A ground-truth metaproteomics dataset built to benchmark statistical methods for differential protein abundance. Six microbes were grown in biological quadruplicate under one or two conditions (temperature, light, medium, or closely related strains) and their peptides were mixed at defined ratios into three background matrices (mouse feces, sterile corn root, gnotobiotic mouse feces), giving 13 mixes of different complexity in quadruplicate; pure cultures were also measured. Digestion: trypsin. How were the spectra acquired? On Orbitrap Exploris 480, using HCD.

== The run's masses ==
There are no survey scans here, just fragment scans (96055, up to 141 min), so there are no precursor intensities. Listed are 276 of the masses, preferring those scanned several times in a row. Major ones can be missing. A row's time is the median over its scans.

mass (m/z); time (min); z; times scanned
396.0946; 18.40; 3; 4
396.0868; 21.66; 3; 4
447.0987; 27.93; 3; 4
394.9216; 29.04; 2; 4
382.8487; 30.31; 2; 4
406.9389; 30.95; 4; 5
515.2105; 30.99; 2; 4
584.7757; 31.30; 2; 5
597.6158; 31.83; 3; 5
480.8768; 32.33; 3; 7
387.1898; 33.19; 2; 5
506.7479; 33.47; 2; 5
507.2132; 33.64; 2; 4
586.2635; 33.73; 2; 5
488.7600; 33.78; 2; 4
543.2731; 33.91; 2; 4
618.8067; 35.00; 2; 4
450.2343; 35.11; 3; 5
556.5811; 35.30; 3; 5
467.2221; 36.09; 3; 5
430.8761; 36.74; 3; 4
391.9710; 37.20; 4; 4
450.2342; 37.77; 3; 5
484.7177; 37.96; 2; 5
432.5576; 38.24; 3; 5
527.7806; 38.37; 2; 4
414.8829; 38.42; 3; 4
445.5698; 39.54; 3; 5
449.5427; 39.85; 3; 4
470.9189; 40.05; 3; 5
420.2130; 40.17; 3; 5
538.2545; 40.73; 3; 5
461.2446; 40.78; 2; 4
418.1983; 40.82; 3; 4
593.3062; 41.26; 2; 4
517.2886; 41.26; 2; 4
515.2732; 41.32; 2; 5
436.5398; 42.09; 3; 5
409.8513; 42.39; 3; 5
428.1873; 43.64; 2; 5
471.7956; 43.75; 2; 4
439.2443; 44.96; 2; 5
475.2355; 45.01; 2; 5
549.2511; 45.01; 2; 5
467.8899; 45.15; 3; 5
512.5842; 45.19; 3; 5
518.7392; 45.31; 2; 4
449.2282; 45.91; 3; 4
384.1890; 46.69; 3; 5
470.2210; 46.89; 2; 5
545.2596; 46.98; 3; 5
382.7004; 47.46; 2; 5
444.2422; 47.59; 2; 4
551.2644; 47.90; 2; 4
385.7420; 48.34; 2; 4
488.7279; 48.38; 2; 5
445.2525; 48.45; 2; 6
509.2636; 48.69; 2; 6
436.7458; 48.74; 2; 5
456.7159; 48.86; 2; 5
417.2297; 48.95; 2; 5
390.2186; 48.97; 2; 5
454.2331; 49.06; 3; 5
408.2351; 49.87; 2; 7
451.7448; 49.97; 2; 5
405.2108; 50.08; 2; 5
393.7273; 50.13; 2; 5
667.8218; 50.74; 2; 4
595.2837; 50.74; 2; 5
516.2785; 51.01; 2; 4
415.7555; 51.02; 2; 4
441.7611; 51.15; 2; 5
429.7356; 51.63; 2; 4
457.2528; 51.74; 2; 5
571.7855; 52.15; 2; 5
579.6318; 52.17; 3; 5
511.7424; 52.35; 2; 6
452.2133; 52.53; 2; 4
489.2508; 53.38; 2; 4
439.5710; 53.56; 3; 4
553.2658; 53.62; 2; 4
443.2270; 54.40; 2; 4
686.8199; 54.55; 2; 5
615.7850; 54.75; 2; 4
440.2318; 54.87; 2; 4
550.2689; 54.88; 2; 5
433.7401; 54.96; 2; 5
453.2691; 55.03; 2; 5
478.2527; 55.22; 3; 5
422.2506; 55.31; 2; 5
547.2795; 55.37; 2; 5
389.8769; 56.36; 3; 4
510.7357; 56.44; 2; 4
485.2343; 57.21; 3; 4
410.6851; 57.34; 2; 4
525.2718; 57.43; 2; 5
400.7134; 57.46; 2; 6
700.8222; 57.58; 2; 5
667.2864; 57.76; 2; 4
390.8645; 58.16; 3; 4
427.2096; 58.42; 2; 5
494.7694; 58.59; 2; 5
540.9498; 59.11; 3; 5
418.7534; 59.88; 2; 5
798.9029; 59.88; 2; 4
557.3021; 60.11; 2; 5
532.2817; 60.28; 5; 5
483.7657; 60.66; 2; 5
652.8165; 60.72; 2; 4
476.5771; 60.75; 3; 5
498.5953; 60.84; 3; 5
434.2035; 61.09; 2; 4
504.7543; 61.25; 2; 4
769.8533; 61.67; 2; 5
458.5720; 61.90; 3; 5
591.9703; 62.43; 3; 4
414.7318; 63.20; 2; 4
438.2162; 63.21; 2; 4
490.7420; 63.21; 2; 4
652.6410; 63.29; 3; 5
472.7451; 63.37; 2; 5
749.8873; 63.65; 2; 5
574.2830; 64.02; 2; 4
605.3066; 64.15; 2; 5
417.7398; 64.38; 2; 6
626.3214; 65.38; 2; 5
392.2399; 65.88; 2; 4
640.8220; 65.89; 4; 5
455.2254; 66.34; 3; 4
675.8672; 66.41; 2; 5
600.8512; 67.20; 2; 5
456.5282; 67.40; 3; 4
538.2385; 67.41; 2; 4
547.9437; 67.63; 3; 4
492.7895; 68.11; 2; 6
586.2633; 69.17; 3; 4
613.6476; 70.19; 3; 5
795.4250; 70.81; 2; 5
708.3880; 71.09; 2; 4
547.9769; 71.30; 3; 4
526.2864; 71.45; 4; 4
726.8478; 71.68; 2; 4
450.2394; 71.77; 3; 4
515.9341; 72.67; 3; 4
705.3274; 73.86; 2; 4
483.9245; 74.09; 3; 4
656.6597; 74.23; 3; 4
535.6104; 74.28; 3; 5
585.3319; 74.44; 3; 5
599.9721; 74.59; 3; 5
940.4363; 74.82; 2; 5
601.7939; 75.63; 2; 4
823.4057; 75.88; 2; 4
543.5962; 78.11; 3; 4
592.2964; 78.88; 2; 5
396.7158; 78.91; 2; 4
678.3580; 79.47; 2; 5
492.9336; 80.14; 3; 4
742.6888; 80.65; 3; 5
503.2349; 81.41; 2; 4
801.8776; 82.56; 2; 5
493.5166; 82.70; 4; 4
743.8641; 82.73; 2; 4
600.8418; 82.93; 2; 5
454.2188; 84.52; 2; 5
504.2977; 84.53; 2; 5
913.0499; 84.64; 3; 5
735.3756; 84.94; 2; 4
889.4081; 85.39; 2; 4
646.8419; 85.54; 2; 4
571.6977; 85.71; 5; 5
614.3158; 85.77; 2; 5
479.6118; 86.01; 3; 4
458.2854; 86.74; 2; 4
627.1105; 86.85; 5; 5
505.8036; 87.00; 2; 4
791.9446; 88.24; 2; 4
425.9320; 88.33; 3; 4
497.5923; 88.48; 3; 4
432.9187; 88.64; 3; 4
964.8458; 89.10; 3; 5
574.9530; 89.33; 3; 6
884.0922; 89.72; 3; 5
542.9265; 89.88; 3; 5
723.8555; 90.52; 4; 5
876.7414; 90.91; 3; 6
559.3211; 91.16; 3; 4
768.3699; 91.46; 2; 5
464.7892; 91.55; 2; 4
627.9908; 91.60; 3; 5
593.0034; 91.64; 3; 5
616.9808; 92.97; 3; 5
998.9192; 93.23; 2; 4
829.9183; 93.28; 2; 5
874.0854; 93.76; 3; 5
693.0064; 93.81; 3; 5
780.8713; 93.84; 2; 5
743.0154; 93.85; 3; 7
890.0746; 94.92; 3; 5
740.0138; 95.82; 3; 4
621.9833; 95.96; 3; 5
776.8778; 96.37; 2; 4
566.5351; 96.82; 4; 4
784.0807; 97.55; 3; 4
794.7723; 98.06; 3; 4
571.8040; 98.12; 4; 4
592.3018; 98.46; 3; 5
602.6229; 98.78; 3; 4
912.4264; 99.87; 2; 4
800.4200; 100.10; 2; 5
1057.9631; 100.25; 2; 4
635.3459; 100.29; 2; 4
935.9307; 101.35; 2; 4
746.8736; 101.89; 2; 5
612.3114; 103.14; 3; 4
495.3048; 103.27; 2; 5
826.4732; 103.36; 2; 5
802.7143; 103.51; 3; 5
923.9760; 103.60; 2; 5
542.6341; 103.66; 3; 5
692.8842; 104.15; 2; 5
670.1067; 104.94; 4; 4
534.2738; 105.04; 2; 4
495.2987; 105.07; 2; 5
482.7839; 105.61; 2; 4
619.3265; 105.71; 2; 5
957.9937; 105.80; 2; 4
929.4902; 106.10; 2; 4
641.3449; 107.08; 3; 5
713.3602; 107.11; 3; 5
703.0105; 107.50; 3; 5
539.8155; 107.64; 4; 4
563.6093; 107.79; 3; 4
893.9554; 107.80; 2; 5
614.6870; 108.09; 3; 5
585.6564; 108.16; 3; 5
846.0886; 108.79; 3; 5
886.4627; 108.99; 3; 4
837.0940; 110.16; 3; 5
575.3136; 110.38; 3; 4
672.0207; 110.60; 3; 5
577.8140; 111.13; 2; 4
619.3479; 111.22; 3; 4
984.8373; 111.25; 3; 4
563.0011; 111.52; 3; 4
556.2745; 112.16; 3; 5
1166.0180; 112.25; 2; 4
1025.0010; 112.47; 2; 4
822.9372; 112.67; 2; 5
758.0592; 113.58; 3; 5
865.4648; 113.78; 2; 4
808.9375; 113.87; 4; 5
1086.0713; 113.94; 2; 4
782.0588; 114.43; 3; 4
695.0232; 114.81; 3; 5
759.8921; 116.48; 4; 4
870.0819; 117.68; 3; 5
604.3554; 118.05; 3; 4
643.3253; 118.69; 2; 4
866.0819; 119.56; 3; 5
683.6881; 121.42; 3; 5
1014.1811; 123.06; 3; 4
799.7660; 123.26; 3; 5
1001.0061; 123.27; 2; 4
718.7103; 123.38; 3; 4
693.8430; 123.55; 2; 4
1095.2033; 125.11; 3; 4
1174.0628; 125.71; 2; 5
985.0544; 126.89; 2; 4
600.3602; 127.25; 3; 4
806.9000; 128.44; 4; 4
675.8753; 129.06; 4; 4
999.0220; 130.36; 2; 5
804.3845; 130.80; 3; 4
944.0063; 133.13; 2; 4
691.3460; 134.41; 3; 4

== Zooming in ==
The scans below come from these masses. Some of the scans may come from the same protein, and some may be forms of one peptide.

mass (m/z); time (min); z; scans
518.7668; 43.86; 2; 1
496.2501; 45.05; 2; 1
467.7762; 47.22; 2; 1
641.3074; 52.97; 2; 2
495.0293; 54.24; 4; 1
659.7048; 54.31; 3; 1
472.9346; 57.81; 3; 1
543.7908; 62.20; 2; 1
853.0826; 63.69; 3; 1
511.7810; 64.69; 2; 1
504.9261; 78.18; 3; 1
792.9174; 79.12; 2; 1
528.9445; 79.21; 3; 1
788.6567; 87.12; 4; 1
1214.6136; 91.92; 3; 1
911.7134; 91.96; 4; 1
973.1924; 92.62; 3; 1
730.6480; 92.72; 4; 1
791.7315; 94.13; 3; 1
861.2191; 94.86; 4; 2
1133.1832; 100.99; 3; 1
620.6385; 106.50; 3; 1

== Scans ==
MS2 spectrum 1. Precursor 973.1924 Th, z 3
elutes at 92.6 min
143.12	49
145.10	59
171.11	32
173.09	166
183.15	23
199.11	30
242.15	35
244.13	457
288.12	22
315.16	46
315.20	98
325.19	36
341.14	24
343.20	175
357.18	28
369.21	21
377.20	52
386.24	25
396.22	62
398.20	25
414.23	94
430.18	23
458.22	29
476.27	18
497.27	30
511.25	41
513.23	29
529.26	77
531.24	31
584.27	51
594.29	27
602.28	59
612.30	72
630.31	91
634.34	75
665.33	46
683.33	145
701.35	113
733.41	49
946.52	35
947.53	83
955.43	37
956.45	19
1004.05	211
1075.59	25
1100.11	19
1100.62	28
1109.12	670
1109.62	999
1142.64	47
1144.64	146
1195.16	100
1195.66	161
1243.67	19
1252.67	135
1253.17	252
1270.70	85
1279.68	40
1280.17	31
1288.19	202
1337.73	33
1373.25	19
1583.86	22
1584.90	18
Best hit: TAAVADTAPIPTARPVDQPVNVVGTVTEK, probability 99%
Source protein: SPOR domain-containing protein (RL2042, Q1MHM9, Rhizobium johnstonii)
Fragment matches:
  377.20 y3
  476.27 y4
  634.34 y6
  733.41 y7
  946.52 y9
  1142.64 y11
  1270.70 y12
  1004.05 y19²⁺
  1109.12 y21²⁺
  1144.64 y22²⁺
  1195.16 y23²⁺
  1252.67 y24²⁺
  1288.19 y25²⁺
  1337.73 y26²⁺
  1373.25 y27²⁺
  173.09 b2
  244.13 b3
  343.20 b4
  414.23 b5
  529.26 b6
  630.31 b7
  701.35 b8
  1100.11 y21-H2O²⁺
  1243.67 y24-H2O²⁺
  1279.68 y25-NH3²⁺
  325.19 b4-H2O
  396.22 b5-H2O
  511.25 b6-H2O
  612.30 b7-H2O
  683.33 b8-H2O
  145.10 a2
  315.20 a4
  386.24 a5
  143.12 internal-AV-CO
  171.11 internal-AV
  199.11 internal-PT
  242.15 internal-AAV
  288.12 internal-ADT
  357.18 internal-AVAD
  1100.62 y21-H2O²⁺ iso1
  1109.62 y21²⁺ iso1
  1195.66 y23²⁺ iso1
  1253.17 y24²⁺ iso1

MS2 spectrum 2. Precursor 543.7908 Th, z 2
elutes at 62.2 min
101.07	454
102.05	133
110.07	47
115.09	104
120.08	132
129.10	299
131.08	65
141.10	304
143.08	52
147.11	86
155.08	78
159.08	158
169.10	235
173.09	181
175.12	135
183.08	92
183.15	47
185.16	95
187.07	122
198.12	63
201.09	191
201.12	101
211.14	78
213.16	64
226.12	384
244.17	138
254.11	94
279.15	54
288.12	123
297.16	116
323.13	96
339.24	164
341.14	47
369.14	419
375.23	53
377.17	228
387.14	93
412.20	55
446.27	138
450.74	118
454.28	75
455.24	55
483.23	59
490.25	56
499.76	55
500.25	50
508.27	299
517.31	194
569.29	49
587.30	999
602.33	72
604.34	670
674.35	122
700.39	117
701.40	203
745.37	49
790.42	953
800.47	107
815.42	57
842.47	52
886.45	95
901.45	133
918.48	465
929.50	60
Best hit: APQWSAASIR, probability 99%
Source protein: SPOR domain-containing protein (RL2042, Q1MHM9, Rhizobium johnstonii)
Fragment matches:
  175.12 y1
  375.23 y3
  446.27 y4
  517.31 y5
  604.34 y6
  790.42 y7
  918.48 y8
  508.27 y9²⁺
  169.10 b2
  297.16 b3
  483.23 b4
  901.45 y8-NH3
  450.74 y8-H2O²⁺
  499.76 y9-NH3²⁺
  279.15 b3-H2O
  141.10 a2
  455.24 a4
  412.20 internal-PQW
  101.07 imm Q
Likely also present: TGEVVQVMPK [z=2] - y1 147.11, b2 159.08, y2 244.17, b3 288.12, y5 602.33, y6 701.40, y7 800.47

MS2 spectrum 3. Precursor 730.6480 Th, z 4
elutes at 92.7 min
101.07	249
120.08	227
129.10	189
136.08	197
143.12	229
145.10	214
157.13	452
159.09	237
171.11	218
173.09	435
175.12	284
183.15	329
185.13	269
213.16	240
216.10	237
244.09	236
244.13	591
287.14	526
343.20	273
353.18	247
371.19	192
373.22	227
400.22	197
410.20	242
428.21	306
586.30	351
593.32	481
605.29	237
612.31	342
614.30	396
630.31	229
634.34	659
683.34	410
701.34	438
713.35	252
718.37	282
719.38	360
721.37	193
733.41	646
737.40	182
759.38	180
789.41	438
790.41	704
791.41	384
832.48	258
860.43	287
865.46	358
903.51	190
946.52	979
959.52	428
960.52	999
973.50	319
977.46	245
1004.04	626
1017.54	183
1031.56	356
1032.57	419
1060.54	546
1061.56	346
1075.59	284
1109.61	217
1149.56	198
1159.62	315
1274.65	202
Best hit: TAAVADTAPIPTARPVDQPVNVVGTVTEK picked at isotope +2, probability 85%
Source protein: SPOR domain-containing protein (RL2042, Q1MHM9, Rhizobium johnstonii)
Fragment matches:
  634.34 y6
  733.41 y7
  832.48 y8
  946.52 y9
  1004.04 y19²⁺
  173.09 b2
  244.13 b3
  343.20 b4
  630.31 b7
  701.34 b8
  129.10 y1-H2O
  612.31 b7-H2O
  683.34 b8-H2O
  145.10 a2
  101.07 imm Q

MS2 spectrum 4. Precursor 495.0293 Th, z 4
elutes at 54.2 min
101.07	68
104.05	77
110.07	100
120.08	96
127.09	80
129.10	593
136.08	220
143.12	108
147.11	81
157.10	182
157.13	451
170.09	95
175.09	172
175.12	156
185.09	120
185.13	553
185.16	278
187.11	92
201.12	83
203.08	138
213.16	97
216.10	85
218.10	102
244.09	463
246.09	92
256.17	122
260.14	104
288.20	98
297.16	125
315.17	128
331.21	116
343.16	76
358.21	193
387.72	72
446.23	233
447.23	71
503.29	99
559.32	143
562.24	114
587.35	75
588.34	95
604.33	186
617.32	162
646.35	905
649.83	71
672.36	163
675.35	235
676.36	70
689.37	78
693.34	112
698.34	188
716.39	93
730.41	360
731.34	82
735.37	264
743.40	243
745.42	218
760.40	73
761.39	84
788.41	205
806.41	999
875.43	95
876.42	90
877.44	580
Best hit: VITADKEPVKVVPENPGGK, probability 60%
Source protein: SPOR domain-containing protein (RL2042, Q1MHM9, Rhizobium johnstonii), if the peptide is right
Fragment matches:
  147.11 y1
  358.21 y4
  698.34 y7
  213.16 b2
  129.10 y1-H2O
  187.11 y2-NH3
  730.41 y14-H2O²⁺
  788.41 y15-NH3²⁺
  185.16 a2
Likely also present: IAAMESAGIK [z=2] - b2 185.13, b3 256.17, y6 604.33, b8 731.34, y7 735.37, y8 806.41, y9 877.44

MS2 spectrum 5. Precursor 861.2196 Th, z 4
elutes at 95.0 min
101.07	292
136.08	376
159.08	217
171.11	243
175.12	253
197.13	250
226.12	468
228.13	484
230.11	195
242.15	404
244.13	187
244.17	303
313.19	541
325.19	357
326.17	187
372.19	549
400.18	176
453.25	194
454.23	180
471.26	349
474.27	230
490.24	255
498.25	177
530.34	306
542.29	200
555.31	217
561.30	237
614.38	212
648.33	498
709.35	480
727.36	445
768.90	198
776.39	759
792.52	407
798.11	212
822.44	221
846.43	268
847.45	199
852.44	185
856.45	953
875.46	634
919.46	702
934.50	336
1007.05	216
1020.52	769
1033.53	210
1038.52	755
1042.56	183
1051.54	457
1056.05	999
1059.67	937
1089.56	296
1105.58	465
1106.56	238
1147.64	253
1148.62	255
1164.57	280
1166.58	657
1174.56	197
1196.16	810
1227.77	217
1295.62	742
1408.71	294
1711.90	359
Best hit: SAAPVETAPVQPPLAGSADAQAANPAPVAPPVRPVK, probability 90%
Source protein: SPOR domain-containing protein (RL2042, Q1MHM9, Rhizobium johnstonii)
Fragment matches:
  792.52 y7
  1059.67 y10
  530.34 y10²⁺
  1227.77 y12
  614.38 y12²⁺
  1007.05 y21²⁺
  1042.56 y22²⁺
  1147.64 y24²⁺
  1196.16 y25²⁺
  159.08 b2
  230.11 b3
  727.36 b8
  1051.54 b11
  709.35 b8-H2O
  1033.53 b11-H2O
  325.19 internal-PVQ
  326.17 internal-PVE
  498.25 internal-PVETA
  101.07 imm Q
Likely also present: AVAALEQYVQSSGLER [z=2] - b2 171.11, y1 175.12, b3 242.15, b4 313.19, y4 474.27, b6 555.31, y5 561.30, y6 648.33, y7 776.39, b8 846.43, y8 875.46, y9 1038.52, y10 1166.58, y11 1295.62, y12 1408.71

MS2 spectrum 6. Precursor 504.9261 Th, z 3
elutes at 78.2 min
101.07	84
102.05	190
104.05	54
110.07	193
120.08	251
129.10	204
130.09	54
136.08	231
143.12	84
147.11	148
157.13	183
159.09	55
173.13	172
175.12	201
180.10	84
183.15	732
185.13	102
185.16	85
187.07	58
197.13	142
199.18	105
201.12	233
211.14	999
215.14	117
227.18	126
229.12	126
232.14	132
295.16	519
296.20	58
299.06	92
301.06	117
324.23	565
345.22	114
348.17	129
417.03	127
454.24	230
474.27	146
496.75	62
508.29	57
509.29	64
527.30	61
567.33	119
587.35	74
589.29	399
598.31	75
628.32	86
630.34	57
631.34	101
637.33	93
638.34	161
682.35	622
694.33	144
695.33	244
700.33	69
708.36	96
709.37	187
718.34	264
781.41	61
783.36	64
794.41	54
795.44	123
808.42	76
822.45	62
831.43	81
Best hit: REPALDLEDELGR, probability 50% / REPAIDLEDELGR, probability 50%
Mass alone cannot separate the I and L versions.
Source protein: SPOR domain-containing protein (RL2042, Q1MHM9, Rhizobium johnstonii)
Fragment matches for the leading candidate:
  175.12 y1
  232.14 y2
  345.22 y3
  474.27 y4
  589.29 y5
  718.34 y6
  454.24 b4
  567.33 b5
  682.35 b6
  795.44 b7
  700.33 y6-H2O
  102.05 imm E

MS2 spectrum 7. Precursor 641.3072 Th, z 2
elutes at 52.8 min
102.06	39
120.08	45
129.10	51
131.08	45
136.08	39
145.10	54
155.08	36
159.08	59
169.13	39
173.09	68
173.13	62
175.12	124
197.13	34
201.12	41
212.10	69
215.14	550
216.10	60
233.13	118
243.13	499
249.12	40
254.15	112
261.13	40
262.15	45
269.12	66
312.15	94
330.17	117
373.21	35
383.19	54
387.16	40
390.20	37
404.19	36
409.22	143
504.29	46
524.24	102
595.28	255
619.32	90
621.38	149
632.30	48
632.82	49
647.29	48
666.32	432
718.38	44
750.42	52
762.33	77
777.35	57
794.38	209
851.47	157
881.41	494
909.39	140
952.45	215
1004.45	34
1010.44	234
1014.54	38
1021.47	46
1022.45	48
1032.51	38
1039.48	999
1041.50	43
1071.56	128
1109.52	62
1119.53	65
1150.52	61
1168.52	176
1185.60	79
Best hit: IESASQAADFSR, probability 99%
Source protein: SPOR domain-containing protein (RL2042, Q1MHM9, Rhizobium johnstonii)
Fragment matches:
  175.12 y1
  262.15 y2
  409.22 y3
  524.24 y4
  595.28 y5
  666.32 y6
  794.38 y7
  881.41 y8
  952.45 y9
  1039.48 y10
  1168.52 y11
  243.13 b2
  330.17 b3
  777.35 y7-NH3
  1021.47 y10-H2O
  1022.45 y10-NH3
  312.15 b3-H2O
  383.19 b4-H2O
  215.14 a2
  632.30 prec-H2O²⁺
  131.08 internal-SA-CO
  159.08 internal-SA
  216.10 internal-SQ
  102.06 imm E
  120.08 imm F

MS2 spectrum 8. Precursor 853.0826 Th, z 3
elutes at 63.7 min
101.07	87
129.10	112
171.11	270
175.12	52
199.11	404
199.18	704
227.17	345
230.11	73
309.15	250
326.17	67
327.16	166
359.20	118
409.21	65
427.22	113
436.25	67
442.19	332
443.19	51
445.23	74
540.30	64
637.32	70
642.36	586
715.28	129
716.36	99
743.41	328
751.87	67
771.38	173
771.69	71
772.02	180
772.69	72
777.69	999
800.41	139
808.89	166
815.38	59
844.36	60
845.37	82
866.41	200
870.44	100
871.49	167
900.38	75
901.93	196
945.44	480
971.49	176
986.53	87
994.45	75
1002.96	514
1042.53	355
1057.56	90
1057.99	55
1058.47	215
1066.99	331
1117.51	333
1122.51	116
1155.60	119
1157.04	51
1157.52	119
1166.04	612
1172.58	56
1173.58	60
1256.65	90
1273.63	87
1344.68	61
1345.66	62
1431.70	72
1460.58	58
Best hit: LLPTQDSADNASATDADKTPSVSPR, probability 99%
Source protein: SPOR domain-containing protein (RL2042, Q1MHM9, Rhizobium johnstonii)
Fragment matches:
  175.12 y1
  359.20 y3
  642.36 y6
  743.41 y7
  871.49 y8
  436.25 y8²⁺
  986.53 y9
  1057.56 y10
  1172.58 y11
  1273.63 y12
  637.32 y12²⁺
  1344.68 y13
  1431.70 y14
  716.36 y14²⁺
  751.87 y15²⁺
  808.89 y16²⁺
  866.41 y17²⁺
  901.93 y18²⁺
  945.44 y19²⁺
  1002.96 y20²⁺
  1066.99 y21²⁺
  1117.51 y22²⁺
  1166.04 y23²⁺
  777.69 y23³⁺
  815.38 y24³⁺
  227.17 b2
  994.45 y20-NH3²⁺
  1057.99 y21-H2O²⁺
  1058.47 y21-NH3²⁺
  1157.04 y23-H2O²⁺
  1157.52 y23-NH3²⁺
  199.18 a2
  171.11 internal-PT-CO
  199.11 internal-PT
  230.11 internal-TQ
  309.15 internal-PTQ-H2O
  327.16 internal-PTQ
  442.19 internal-PTQD
  101.07 imm Q
  1173.58 y11 iso1

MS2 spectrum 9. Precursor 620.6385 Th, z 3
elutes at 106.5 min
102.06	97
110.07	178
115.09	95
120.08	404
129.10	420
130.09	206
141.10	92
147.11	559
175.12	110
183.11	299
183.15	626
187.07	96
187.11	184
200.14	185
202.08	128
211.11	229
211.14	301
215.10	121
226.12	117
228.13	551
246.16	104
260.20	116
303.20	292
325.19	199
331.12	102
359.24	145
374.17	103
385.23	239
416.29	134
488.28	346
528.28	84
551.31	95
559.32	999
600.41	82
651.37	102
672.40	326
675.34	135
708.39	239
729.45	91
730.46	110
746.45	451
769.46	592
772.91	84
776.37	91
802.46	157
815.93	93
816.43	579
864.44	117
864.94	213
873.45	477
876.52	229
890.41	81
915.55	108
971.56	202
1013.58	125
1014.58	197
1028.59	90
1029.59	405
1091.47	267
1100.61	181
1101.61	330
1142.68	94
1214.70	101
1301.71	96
Best hit: GKNDLFADDDPLAELAR, probability 90%
Source protein: SPOR domain-containing protein (RL2042, Q1MHM9, Rhizobium johnstonii)
Fragment matches:
  175.12 y1
  246.16 y2
  359.24 y3
  488.28 y4
  559.32 y5
  672.40 y6
  769.46 y7
  385.23 y7²⁺
  528.28 b5
  675.34 b6
  1091.47 b10
  102.06 imm E
  120.08 imm F
Likely also present: INSENSLSHFEALLGVK [z=3] - y1 147.11, b2 228.13, y3 303.20, y4 416.29, y6 600.41, y7 729.45, y8 876.52, y9 1013.58, y10 1100.61

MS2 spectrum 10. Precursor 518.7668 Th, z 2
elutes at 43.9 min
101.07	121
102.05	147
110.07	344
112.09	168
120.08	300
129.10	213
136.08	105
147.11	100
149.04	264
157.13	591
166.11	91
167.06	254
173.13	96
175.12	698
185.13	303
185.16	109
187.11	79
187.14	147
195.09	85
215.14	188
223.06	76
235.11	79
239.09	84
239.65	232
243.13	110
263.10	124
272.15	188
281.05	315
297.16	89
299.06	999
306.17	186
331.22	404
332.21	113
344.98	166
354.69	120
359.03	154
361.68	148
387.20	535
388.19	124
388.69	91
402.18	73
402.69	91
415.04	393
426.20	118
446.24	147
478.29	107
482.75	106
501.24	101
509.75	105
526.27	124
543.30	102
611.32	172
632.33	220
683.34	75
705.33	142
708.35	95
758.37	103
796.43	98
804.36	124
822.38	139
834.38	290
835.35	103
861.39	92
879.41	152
Best hit: ALEEDFRR picked at isotope +1, probability 98%
Source protein: SPOR domain-containing protein (RL2042, Q1MHM9, Rhizobium johnstonii)
Fragment matches:
  175.12 y1
  331.22 y2
  478.29 y3
  297.16 y4²⁺
  361.68 y5²⁺
  426.20 y6²⁺
  482.75 y7²⁺
  185.13 b2
  861.39 b7
  705.33 y5-NH3
  834.38 y6-NH3
  157.13 a2
  509.75 prec-NH3²⁺
  102.05 imm E
  112.09 imm R-NH3
  120.08 imm F

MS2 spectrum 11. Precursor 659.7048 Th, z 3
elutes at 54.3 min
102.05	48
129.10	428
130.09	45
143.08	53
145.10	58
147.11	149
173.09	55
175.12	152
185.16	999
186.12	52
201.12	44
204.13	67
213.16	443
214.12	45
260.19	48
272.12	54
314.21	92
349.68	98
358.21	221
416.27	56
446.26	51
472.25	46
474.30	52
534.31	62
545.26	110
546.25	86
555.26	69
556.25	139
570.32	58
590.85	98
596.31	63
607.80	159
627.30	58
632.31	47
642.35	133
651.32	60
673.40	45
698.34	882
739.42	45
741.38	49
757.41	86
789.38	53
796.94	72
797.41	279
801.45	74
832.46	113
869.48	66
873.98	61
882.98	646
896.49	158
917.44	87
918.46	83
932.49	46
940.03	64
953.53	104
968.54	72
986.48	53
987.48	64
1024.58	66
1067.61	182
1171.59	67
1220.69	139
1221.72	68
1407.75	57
Best hit: VITADKEPVKVVPENPGGK, probability 99%
Source protein: SPOR domain-containing protein (RL2042, Q1MHM9, Rhizobium johnstonii)
Fragment matches:
  147.11 y1
  204.13 y2
  358.21 y4
  472.25 y5
  698.34 y7
  349.68 y7²⁺
  797.41 y8
  896.49 y9
  1024.58 y10
  1220.69 y12
  739.42 y14²⁺
  796.94 y15²⁺
  832.46 y16²⁺
  882.98 y17²⁺
  213.16 b2
  314.21 b3
  757.41 b7
  953.53 b9
  590.85 b11²⁺
  129.10 y1-H2O
  130.09 y1-NH3
  186.12 y2-H2O
  873.98 y17-H2O²⁺
  801.45 b15-H2O²⁺
  185.16 a2
  145.10 internal-TA-CO
  173.09 internal-TA
  102.05 imm E

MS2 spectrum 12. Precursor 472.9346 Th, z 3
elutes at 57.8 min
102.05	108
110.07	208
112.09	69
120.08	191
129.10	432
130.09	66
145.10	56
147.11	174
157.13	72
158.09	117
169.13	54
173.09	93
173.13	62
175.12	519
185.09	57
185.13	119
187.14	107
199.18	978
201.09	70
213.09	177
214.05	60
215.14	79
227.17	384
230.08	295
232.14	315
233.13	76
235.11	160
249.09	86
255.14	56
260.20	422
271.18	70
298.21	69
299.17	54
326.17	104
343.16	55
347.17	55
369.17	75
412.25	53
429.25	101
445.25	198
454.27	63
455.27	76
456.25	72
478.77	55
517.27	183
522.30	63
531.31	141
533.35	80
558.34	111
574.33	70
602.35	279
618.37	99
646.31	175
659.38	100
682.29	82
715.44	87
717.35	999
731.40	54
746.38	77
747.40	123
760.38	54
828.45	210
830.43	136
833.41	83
Best hit: TM[Oxidation]IVKPDGTLVAR, probability 90%
Source protein: SPOR domain-containing protein (RL2042, Q1MHM9, Rhizobium johnstonii)
Fragment matches:
  175.12 y1
  731.40 y7
  828.45 y8
  478.77 y9²⁺
  249.09 b2
  158.09 y1-NH3
  271.18 y5-H2O²⁺
  185.09 b2-CH4SO
  112.09 imm R-NH3

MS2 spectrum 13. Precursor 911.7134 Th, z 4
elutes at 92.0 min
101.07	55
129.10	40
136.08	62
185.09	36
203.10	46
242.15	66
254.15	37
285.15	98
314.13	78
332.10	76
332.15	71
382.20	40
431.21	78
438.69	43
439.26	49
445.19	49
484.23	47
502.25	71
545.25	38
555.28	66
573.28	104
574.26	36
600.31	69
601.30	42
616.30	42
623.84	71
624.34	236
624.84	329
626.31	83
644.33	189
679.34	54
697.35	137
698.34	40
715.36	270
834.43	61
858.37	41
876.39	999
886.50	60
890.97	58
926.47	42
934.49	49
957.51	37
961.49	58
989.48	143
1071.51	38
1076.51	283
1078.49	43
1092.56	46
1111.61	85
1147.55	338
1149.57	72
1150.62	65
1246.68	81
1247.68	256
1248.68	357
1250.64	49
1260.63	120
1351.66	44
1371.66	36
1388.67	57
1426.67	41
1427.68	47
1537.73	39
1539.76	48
Best hit: TTEVAAAAPAAAKPQQAASAGGYGIQIASLPSEDEATK picked at isotope +2, probability 75% / TTEVAAAAPAAAKPQQ[Deamidated]AASAGGYGIQIASLPSEDEATK picked at isotope +1, probability 5% / TTEVAAAAPAAAKPQ[Deamidated]QAASAGGYGIQIASLPSEDEATK picked at isotope +1, probability 5%
A deamidated peptide is hard to tell from a heavier isotope of the unmodified one.
Source protein: SPOR domain-containing protein (RL2042, Q1MHM9, Rhizobium johnstonii)
Fragment matches for the leading candidate:
  876.39 y8
  438.69 y8²⁺
  989.48 y9
  1076.51 y10
  1147.55 y11
  1260.63 y12
  1388.67 y13
  203.10 b2
  431.21 b4
  502.25 b5
  644.33 b7
  715.36 b8
  129.10 y1-H2O
  545.25 y5-H2O
  858.37 y8-H2O
  1371.66 y13-NH3
  185.09 b2-H2O
  314.13 b3-H2O
  484.23 b5-H2O
  555.28 b6-H2O
  626.31 b7-H2O
  697.35 b8-H2O
  242.15 internal-IQ
  285.15 internal-AAAA
  101.07 imm Q
  136.08 imm Y

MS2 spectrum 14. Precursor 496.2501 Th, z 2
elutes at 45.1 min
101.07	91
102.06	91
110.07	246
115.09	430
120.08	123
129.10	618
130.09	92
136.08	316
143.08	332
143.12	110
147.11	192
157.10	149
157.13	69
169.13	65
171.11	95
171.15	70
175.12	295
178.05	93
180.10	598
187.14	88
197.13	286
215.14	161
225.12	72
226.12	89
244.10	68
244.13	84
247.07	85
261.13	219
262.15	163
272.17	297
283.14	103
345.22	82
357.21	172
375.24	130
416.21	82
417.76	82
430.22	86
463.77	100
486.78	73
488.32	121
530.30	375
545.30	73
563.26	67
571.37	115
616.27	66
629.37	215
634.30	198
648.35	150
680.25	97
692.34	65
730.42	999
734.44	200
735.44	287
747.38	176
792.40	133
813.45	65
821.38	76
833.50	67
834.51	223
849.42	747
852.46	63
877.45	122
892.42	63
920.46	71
Best hit: AAGGSC[Carbamidomethyl]LISR, probability 90%
Source protein: SPOR domain-containing protein (RL2042, Q1MHM9, Rhizobium johnstonii)
Fragment matches:
  175.12 y1
  262.15 y2
  375.24 y3
  488.32 y4
  648.35 y5
  792.40 y7
  849.42 y8
  920.46 y9
  143.08 b2
  416.21 y8-H2O²⁺
  115.09 a2

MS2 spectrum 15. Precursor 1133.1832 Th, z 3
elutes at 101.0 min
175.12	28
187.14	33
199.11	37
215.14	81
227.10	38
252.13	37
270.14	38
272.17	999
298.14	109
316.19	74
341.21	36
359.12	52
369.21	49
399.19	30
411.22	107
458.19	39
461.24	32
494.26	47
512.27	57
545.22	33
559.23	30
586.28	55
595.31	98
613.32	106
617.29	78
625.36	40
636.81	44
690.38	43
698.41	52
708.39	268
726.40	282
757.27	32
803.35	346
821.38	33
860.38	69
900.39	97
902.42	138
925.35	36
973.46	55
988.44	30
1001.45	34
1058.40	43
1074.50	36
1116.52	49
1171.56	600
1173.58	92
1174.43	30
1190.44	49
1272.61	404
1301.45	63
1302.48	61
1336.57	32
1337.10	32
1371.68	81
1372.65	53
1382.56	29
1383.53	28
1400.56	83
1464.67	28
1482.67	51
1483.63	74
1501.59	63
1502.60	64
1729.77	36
Best hit: TLTPEALPEDDDNASVDDQVTPTAVGETEDPR, probability 99%
Source protein: SPOR domain-containing protein (RL2042, Q1MHM9, Rhizobium johnstonii)
Fragment matches:
  175.12 y1
  272.17 y2
  617.29 y5
  803.35 y7
  902.42 y8
  973.46 y9
  1074.50 y10
  1171.56 y11
  586.28 y11²⁺
  1272.61 y12
  636.81 y12²⁺
  1371.68 y13
  1729.77 y16
  1336.57 y25²⁺
  215.14 b2
  316.19 b3
  613.32 b6
  726.40 b7
  1482.67 b14
  595.31 b6-H2O
  708.39 b7-H2O
  187.14 a2
  698.41 a7
  199.11 internal-TP
  227.10 internal-PE
  252.13 internal-PTA-H2O
  270.14 internal-PTA
  298.14 internal-PEA
  359.12 internal-DDQ
  369.21 internal-PTAV
  399.19 internal-TPEA
  411.22 internal-PEAL
  458.19 internal-VDDQ

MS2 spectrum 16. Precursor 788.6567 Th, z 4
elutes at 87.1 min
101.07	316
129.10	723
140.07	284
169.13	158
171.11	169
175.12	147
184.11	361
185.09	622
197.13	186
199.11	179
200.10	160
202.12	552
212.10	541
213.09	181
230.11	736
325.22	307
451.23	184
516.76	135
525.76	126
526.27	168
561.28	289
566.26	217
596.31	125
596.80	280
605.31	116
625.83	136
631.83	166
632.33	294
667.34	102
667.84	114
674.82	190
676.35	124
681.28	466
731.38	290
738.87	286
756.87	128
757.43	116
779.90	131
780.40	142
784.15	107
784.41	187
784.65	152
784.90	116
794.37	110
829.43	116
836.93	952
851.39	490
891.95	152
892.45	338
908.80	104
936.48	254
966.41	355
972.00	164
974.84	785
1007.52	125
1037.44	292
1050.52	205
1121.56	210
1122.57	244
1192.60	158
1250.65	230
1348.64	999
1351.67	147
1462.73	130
Best hit: QTPTPVRDTAAAAAQPVKPTIADGLDDFER, probability 99%
Source protein: SPOR domain-containing protein (RL2042, Q1MHM9, Rhizobium johnstonii)
Fragment matches:
  175.12 y1
  451.23 y3
  566.26 y4
  681.28 y5
  794.37 y6
  851.39 y7
  966.41 y8
  1037.44 y9
  1348.64 y12
  674.82 y12²⁺
  738.87 y13²⁺
  836.93 y15²⁺
  936.48 y17²⁺
  972.00 y18²⁺
  1007.52 y19²⁺
  908.80 y26³⁺
  974.84 y28³⁺
  230.11 b2
  605.31 b12²⁺
  676.35 b14²⁺
  891.95 y16-H2O²⁺
  892.45 y16-NH3²⁺
  212.10 b2-H2O
  213.09 b2-NH3
  1050.52 b10-NH3
  525.76 b10-NH3²⁺
  1121.56 b11-NH3
  561.28 b11-NH3²⁺
  1192.60 b12-NH3
  596.31 b12-H2O²⁺
  596.80 b12-NH3²⁺
  631.83 b13-H2O²⁺
  632.33 b13-NH3²⁺
  667.34 b14-H2O²⁺
  667.84 b14-NH3²⁺
  1462.73 b15-NH3
  731.38 b15-H2O²⁺
  779.90 b16-H2O²⁺
  780.40 b16-NH3²⁺
  829.43 b17-H2O²⁺
  101.07 a1
  202.12 a2
  784.15 prec-H2O⁴⁺
  169.13 internal-PV-CO
  171.11 internal-GL
  197.13 internal-PV
  199.11 internal-TP
  200.10 internal-AQ
  325.22 internal-PVK
  784.41 prec-H2O⁴⁺ iso1
  784.65 prec-H2O⁴⁺ iso2
  784.90 prec-H2O⁴⁺ iso3
  1122.57 b11-NH3 iso1

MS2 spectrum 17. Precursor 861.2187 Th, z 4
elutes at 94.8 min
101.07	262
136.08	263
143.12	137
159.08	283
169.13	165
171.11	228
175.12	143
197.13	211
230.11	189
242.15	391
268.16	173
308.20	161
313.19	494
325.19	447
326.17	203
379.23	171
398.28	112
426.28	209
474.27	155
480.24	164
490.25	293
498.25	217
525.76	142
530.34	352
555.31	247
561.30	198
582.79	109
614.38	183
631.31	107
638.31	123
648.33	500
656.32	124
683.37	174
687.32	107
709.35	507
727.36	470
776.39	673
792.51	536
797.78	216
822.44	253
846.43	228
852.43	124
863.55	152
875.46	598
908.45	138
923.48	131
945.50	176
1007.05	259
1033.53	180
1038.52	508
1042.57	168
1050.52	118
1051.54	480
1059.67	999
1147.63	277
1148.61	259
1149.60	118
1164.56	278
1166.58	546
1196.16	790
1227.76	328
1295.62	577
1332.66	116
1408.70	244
Same precursor as scan 5 and at about the same time. Shared peaks include scan 5's y10, y10²⁺, y12, y12²⁺, y21²⁺, y22²⁺, y24²⁺ and y25²⁺.
Best hit: SAAPVETAPVQPPLAGSADAQAANPAPVAPPVRPVK, probability 90%
Source protein: SPOR domain-containing protein (RL2042, Q1MHM9, Rhizobium johnstonii)
Fragment matches:
  792.51 y7
  863.55 y8
  1059.67 y10
  530.34 y10²⁺
  1227.76 y12
  614.38 y12²⁺
  1007.05 y21²⁺
  1042.57 y22²⁺
  1147.63 y24²⁺
  1196.16 y25²⁺
  797.78 y25³⁺
  159.08 b2
  230.11 b3
  656.32 b7
  727.36 b8
  923.48 b10
  1051.54 b11
  638.31 b7-H2O
  709.35 b8-H2O
  1033.53 b11-H2O
  268.16 internal-APV
  308.20 internal-PPL
  325.19 internal-PVQ
  326.17 internal-PVE
  379.23 internal-PPLA
  498.25 internal-PVETA
  101.07 imm Q
Likely also present: AVAALEQYVQSSGLER [z=2] - b2 171.11, y1 175.12, b3 242.15, b4 313.19, y4 474.27, b6 555.31, y5 561.30, y6 648.33, b7 683.37, y7 776.39, b8 846.43, y8 875.46, y9 1038.52, y10 1166.58, y11 1295.62, y12 1408.70

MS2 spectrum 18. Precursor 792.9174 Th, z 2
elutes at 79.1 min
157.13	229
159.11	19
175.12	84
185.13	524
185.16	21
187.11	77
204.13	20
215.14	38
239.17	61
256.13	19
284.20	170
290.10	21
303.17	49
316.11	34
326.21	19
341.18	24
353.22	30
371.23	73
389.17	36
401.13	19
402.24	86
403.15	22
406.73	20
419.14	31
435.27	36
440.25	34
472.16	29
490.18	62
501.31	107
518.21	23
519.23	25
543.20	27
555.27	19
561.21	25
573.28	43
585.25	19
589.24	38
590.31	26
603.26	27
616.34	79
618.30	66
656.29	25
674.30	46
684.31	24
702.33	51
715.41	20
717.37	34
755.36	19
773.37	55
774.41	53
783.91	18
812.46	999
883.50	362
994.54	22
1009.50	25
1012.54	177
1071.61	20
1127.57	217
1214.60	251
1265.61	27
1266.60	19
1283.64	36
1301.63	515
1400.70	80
Best hit: ALVSSDEAPVDVVQR, probability 99%
Source protein: SPOR domain-containing protein (RL2042, Q1MHM9, Rhizobium johnstonii)
Fragment matches:
  175.12 y1
  303.17 y2
  402.24 y3
  501.31 y4
  616.34 y5
  715.41 y6
  812.46 y7
  406.73 y7²⁺
  883.50 y8
  1012.54 y9
  1127.57 y10
  1214.60 y11
  1301.63 y12
  1400.70 y13
  185.13 b2
  284.20 b3
  371.23 b4
  573.28 b6
  702.33 b7
  773.37 b8
  353.22 b4-H2O
  440.25 b5-H2O
  555.27 b6-H2O
  684.31 b7-H2O
  755.36 b8-H2O
  157.13 a2
  783.91 prec-H2O²⁺
  159.11 internal-VS-CO
  187.11 internal-VS
  290.10 internal-SSD
  316.11 internal-DEA
  389.17 internal-VSSD
  403.15 internal-SDEA
  419.14 internal-SSDE

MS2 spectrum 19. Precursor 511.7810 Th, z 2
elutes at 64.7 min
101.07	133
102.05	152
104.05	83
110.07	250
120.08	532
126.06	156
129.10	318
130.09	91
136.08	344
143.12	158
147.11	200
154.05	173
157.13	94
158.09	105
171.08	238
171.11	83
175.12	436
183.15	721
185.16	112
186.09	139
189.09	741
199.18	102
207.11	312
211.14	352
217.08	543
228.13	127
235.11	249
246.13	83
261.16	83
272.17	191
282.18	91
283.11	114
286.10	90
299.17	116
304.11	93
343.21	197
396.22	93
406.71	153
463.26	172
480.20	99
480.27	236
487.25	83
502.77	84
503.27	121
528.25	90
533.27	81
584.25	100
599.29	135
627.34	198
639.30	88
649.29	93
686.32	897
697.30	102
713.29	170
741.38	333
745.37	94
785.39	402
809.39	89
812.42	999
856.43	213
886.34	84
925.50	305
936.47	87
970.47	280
Best hit: PLANFHAPR, probability 99%
Source protein: SPOR domain-containing protein (RL2042, Q1MHM9, Rhizobium johnstonii)
Fragment matches:
  175.12 y1
  272.17 y2
  343.21 y3
  480.27 y4
  627.34 y5
  741.38 y6
  812.42 y7
  406.71 y7²⁺
  925.50 y8
  463.26 y8²⁺
  211.14 b2
  282.18 b3
  396.22 b4
  158.09 y1-NH3
  183.15 a2
  502.77 prec-H2O²⁺
  503.27 prec-NH3²⁺
  186.09 internal-AN
  299.17 internal-LAN
  110.07 imm H
  120.08 imm F

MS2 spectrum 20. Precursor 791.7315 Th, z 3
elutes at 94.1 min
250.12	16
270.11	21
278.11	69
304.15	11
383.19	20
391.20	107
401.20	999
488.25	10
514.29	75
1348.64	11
Best hit: DTAAAAAQPVKPTIADGLDDFER picked at isotope +1, probability 60%
Source protein: SPOR domain-containing protein (RL2042, Q1MHM9, Rhizobium johnstonii), if the peptide is right
Fragment matches:
  1348.64 y12
  270.11 b3-H2O

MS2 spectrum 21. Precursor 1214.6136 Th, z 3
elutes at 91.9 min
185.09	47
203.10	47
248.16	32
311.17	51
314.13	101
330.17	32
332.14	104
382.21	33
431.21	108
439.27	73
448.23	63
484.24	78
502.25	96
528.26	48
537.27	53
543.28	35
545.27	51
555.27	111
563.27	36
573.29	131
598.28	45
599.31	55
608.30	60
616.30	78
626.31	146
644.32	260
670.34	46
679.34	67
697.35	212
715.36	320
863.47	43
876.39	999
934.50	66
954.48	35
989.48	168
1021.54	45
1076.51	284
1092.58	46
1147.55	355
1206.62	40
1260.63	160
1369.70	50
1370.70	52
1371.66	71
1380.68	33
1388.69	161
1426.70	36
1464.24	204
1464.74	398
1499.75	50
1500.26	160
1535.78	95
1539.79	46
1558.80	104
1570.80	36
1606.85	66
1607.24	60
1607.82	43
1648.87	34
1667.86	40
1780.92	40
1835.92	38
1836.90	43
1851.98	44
Best hit: TTEVAAAAPAAAKPQQAASAGGYGIQIASLPSEDEATK, probability 99%
Source protein: SPOR domain-containing protein (RL2042, Q1MHM9, Rhizobium johnstonii)
Fragment matches:
  248.16 y2
  448.23 y4
  563.27 y5
  876.39 y8
  989.48 y9
  1076.51 y10
  1147.55 y11
  1260.63 y12
  1388.69 y13
  1558.80 y15
  1835.92 y18
  1464.24 y30²⁺
  1499.75 y31²⁺
  1570.80 y33²⁺
  203.10 b2
  332.14 b3
  431.21 b4
  502.25 b5
  573.29 b6
  644.32 b7
  715.36 b8
  954.48 b11
  1648.87 b18
  1371.66 y13-NH3
  185.09 b2-H2O
  314.13 b3-H2O
  484.24 b5-H2O
  555.27 b6-H2O
  626.31 b7-H2O
  697.35 b8-H2O
  311.17 internal-AAAP
  330.17 internal-TEV
  439.27 internal-PAAAK
  1464.74 y30²⁺ iso1
  1500.26 y31²⁺ iso1

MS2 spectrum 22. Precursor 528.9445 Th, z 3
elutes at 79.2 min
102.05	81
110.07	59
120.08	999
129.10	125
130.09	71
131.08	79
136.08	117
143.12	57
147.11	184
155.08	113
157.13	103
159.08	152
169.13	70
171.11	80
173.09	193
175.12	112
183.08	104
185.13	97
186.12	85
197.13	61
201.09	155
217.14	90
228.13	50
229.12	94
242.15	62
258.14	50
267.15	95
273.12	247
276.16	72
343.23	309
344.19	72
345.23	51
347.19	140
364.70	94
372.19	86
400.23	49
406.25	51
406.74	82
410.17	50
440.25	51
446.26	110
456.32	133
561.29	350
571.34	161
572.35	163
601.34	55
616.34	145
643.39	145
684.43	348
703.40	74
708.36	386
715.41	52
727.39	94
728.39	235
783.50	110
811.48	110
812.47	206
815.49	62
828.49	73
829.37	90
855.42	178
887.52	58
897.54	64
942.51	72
Same neutral mass as scan 18, at another charge and at about the same time. The peaks in common include scan 18's b2, y1, y5, y6, y7 and y7²⁺.
Best hit: ALVSSDEAPVDVVQR, probability 90%
Source protein: SPOR domain-containing protein (RL2042, Q1MHM9, Rhizobium johnstonii)
Fragment matches:
  175.12 y1
  616.34 y5
  715.41 y6
  812.47 y7
  406.74 y7²⁺
  185.13 b2
  440.25 b5-H2O
  157.13 a2
  102.05 imm E
Likely also present: TGNVLDIPVK [z=2] - y1 147.11, b2 159.08, b3 273.12, y3 343.23, b4 372.19, y4 456.32, y5 571.34, y6 684.43, y7 783.50

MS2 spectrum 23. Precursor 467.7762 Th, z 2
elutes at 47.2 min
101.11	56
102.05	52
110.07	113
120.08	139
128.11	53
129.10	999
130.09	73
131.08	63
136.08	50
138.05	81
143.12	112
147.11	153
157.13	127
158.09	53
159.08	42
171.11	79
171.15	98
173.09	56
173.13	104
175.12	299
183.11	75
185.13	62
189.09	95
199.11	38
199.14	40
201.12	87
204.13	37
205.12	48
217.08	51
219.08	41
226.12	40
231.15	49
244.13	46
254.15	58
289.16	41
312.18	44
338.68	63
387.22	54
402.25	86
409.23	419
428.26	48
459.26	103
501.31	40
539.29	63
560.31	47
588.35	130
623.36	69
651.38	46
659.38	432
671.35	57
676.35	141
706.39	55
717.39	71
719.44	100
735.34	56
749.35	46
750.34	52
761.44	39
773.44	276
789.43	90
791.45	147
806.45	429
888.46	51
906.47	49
Best hit: KFASVLGGR, probability 99%
Source protein: SPOR domain-containing protein (RL2042, Q1MHM9, Rhizobium johnstonii)
Fragment matches:
  175.12 y1
  289.16 y3
  402.25 y4
  501.31 y5
  588.35 y6
  659.38 y7
  806.45 y8
  158.09 y1-NH3
  789.43 y8-NH3
  101.11 a1
  459.26 prec-NH3²⁺
  120.08 imm F

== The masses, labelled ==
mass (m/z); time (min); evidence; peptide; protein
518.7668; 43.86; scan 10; ALEEDFRR picked at isotope +1; SPOR domain-containing protein (Q1MHM9)
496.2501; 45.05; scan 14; AAGGSC[Carbamidomethyl]LISR; SPOR domain-containing protein (Q1MHM9)
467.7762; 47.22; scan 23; KFASVLGGR; SPOR domain-containing protein (Q1MHM9)
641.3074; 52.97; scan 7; IESASQAADFSR; SPOR domain-containing protein (Q1MHM9)
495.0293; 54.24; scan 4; VITADKEPVKVVPENPGGK (uncertain); SPOR domain-containing protein (Q1MHM9), if the peptide is right
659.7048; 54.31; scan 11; VITADKEPVKVVPENPGGK; SPOR domain-containing protein (Q1MHM9)
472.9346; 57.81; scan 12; TM[Oxidation]IVKPDGTLVAR; SPOR domain-containing protein (Q1MHM9)
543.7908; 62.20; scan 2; APQWSAASIR; SPOR domain-containing protein (Q1MHM9)
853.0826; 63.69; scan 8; LLPTQDSADNASATDADKTPSVSPR; SPOR domain-containing protein (Q1MHM9)
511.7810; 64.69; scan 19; PLANFHAPR; SPOR domain-containing protein (Q1MHM9)
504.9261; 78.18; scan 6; REPALDLEDELGR (I or L uncertain); SPOR domain-containing protein (Q1MHM9)
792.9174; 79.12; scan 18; ALVSSDEAPVDVVQR; SPOR domain-containing protein (Q1MHM9)
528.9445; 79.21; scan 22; ALVSSDEAPVDVVQR; SPOR domain-containing protein (Q1MHM9)
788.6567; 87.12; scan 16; QTPTPVRDTAAAAAQPVKPTIADGLDDFER; SPOR domain-containing protein (Q1MHM9)
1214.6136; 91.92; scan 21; TTEVAAAAPAAAKPQQAASAGGYGIQIASLPSEDEATK; SPOR domain-containing protein (Q1MHM9)
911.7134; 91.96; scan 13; TTEVAAAAPAAAKPQQAASAGGYGIQIASLPSEDEATK picked at isotope +2 (uncertain); SPOR domain-containing protein (Q1MHM9)
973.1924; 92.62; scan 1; TAAVADTAPIPTARPVDQPVNVVGTVTEK; SPOR domain-containing protein (Q1MHM9)
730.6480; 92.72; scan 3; TAAVADTAPIPTARPVDQPVNVVGTVTEK picked at isotope +2; SPOR domain-containing protein (Q1MHM9)
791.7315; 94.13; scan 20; DTAAAAAQPVKPTIADGLDDFER picked at isotope +1 (uncertain); SPOR domain-containing protein (Q1MHM9), if the peptide is right
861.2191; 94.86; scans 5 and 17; SAAPVETAPVQPPLAGSADAQAANPAPVAPPVRPVK; SPOR domain-containing protein (Q1MHM9)
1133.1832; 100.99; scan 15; TLTPEALPEDDDNASVDDQVTPTAVGETEDPR; SPOR domain-containing protein (Q1MHM9)
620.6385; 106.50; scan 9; GKNDLFADDDPLAELAR; SPOR domain-containing protein (Q1MHM9)

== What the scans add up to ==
- Scans 1, 2, 3, 5, 6, 7, 8, 9, 10, 11, 12, 13, 14, 15, 16, 17, 18, 19, 21, 22 and 23: 17 peptides of SPOR domain-containing protein (RL2042, Q1MHM9, Rhizobium johnstonii). These scans cover residues 18-34, 53-65, 185-194, 196-204, 603-640, 656-667, 711-729, 753-824, 828-840, 912-976, 988-1025, 1033-1041 and 1078-1087 of its 1087 residues. Scans 4 and 20 may belong here too.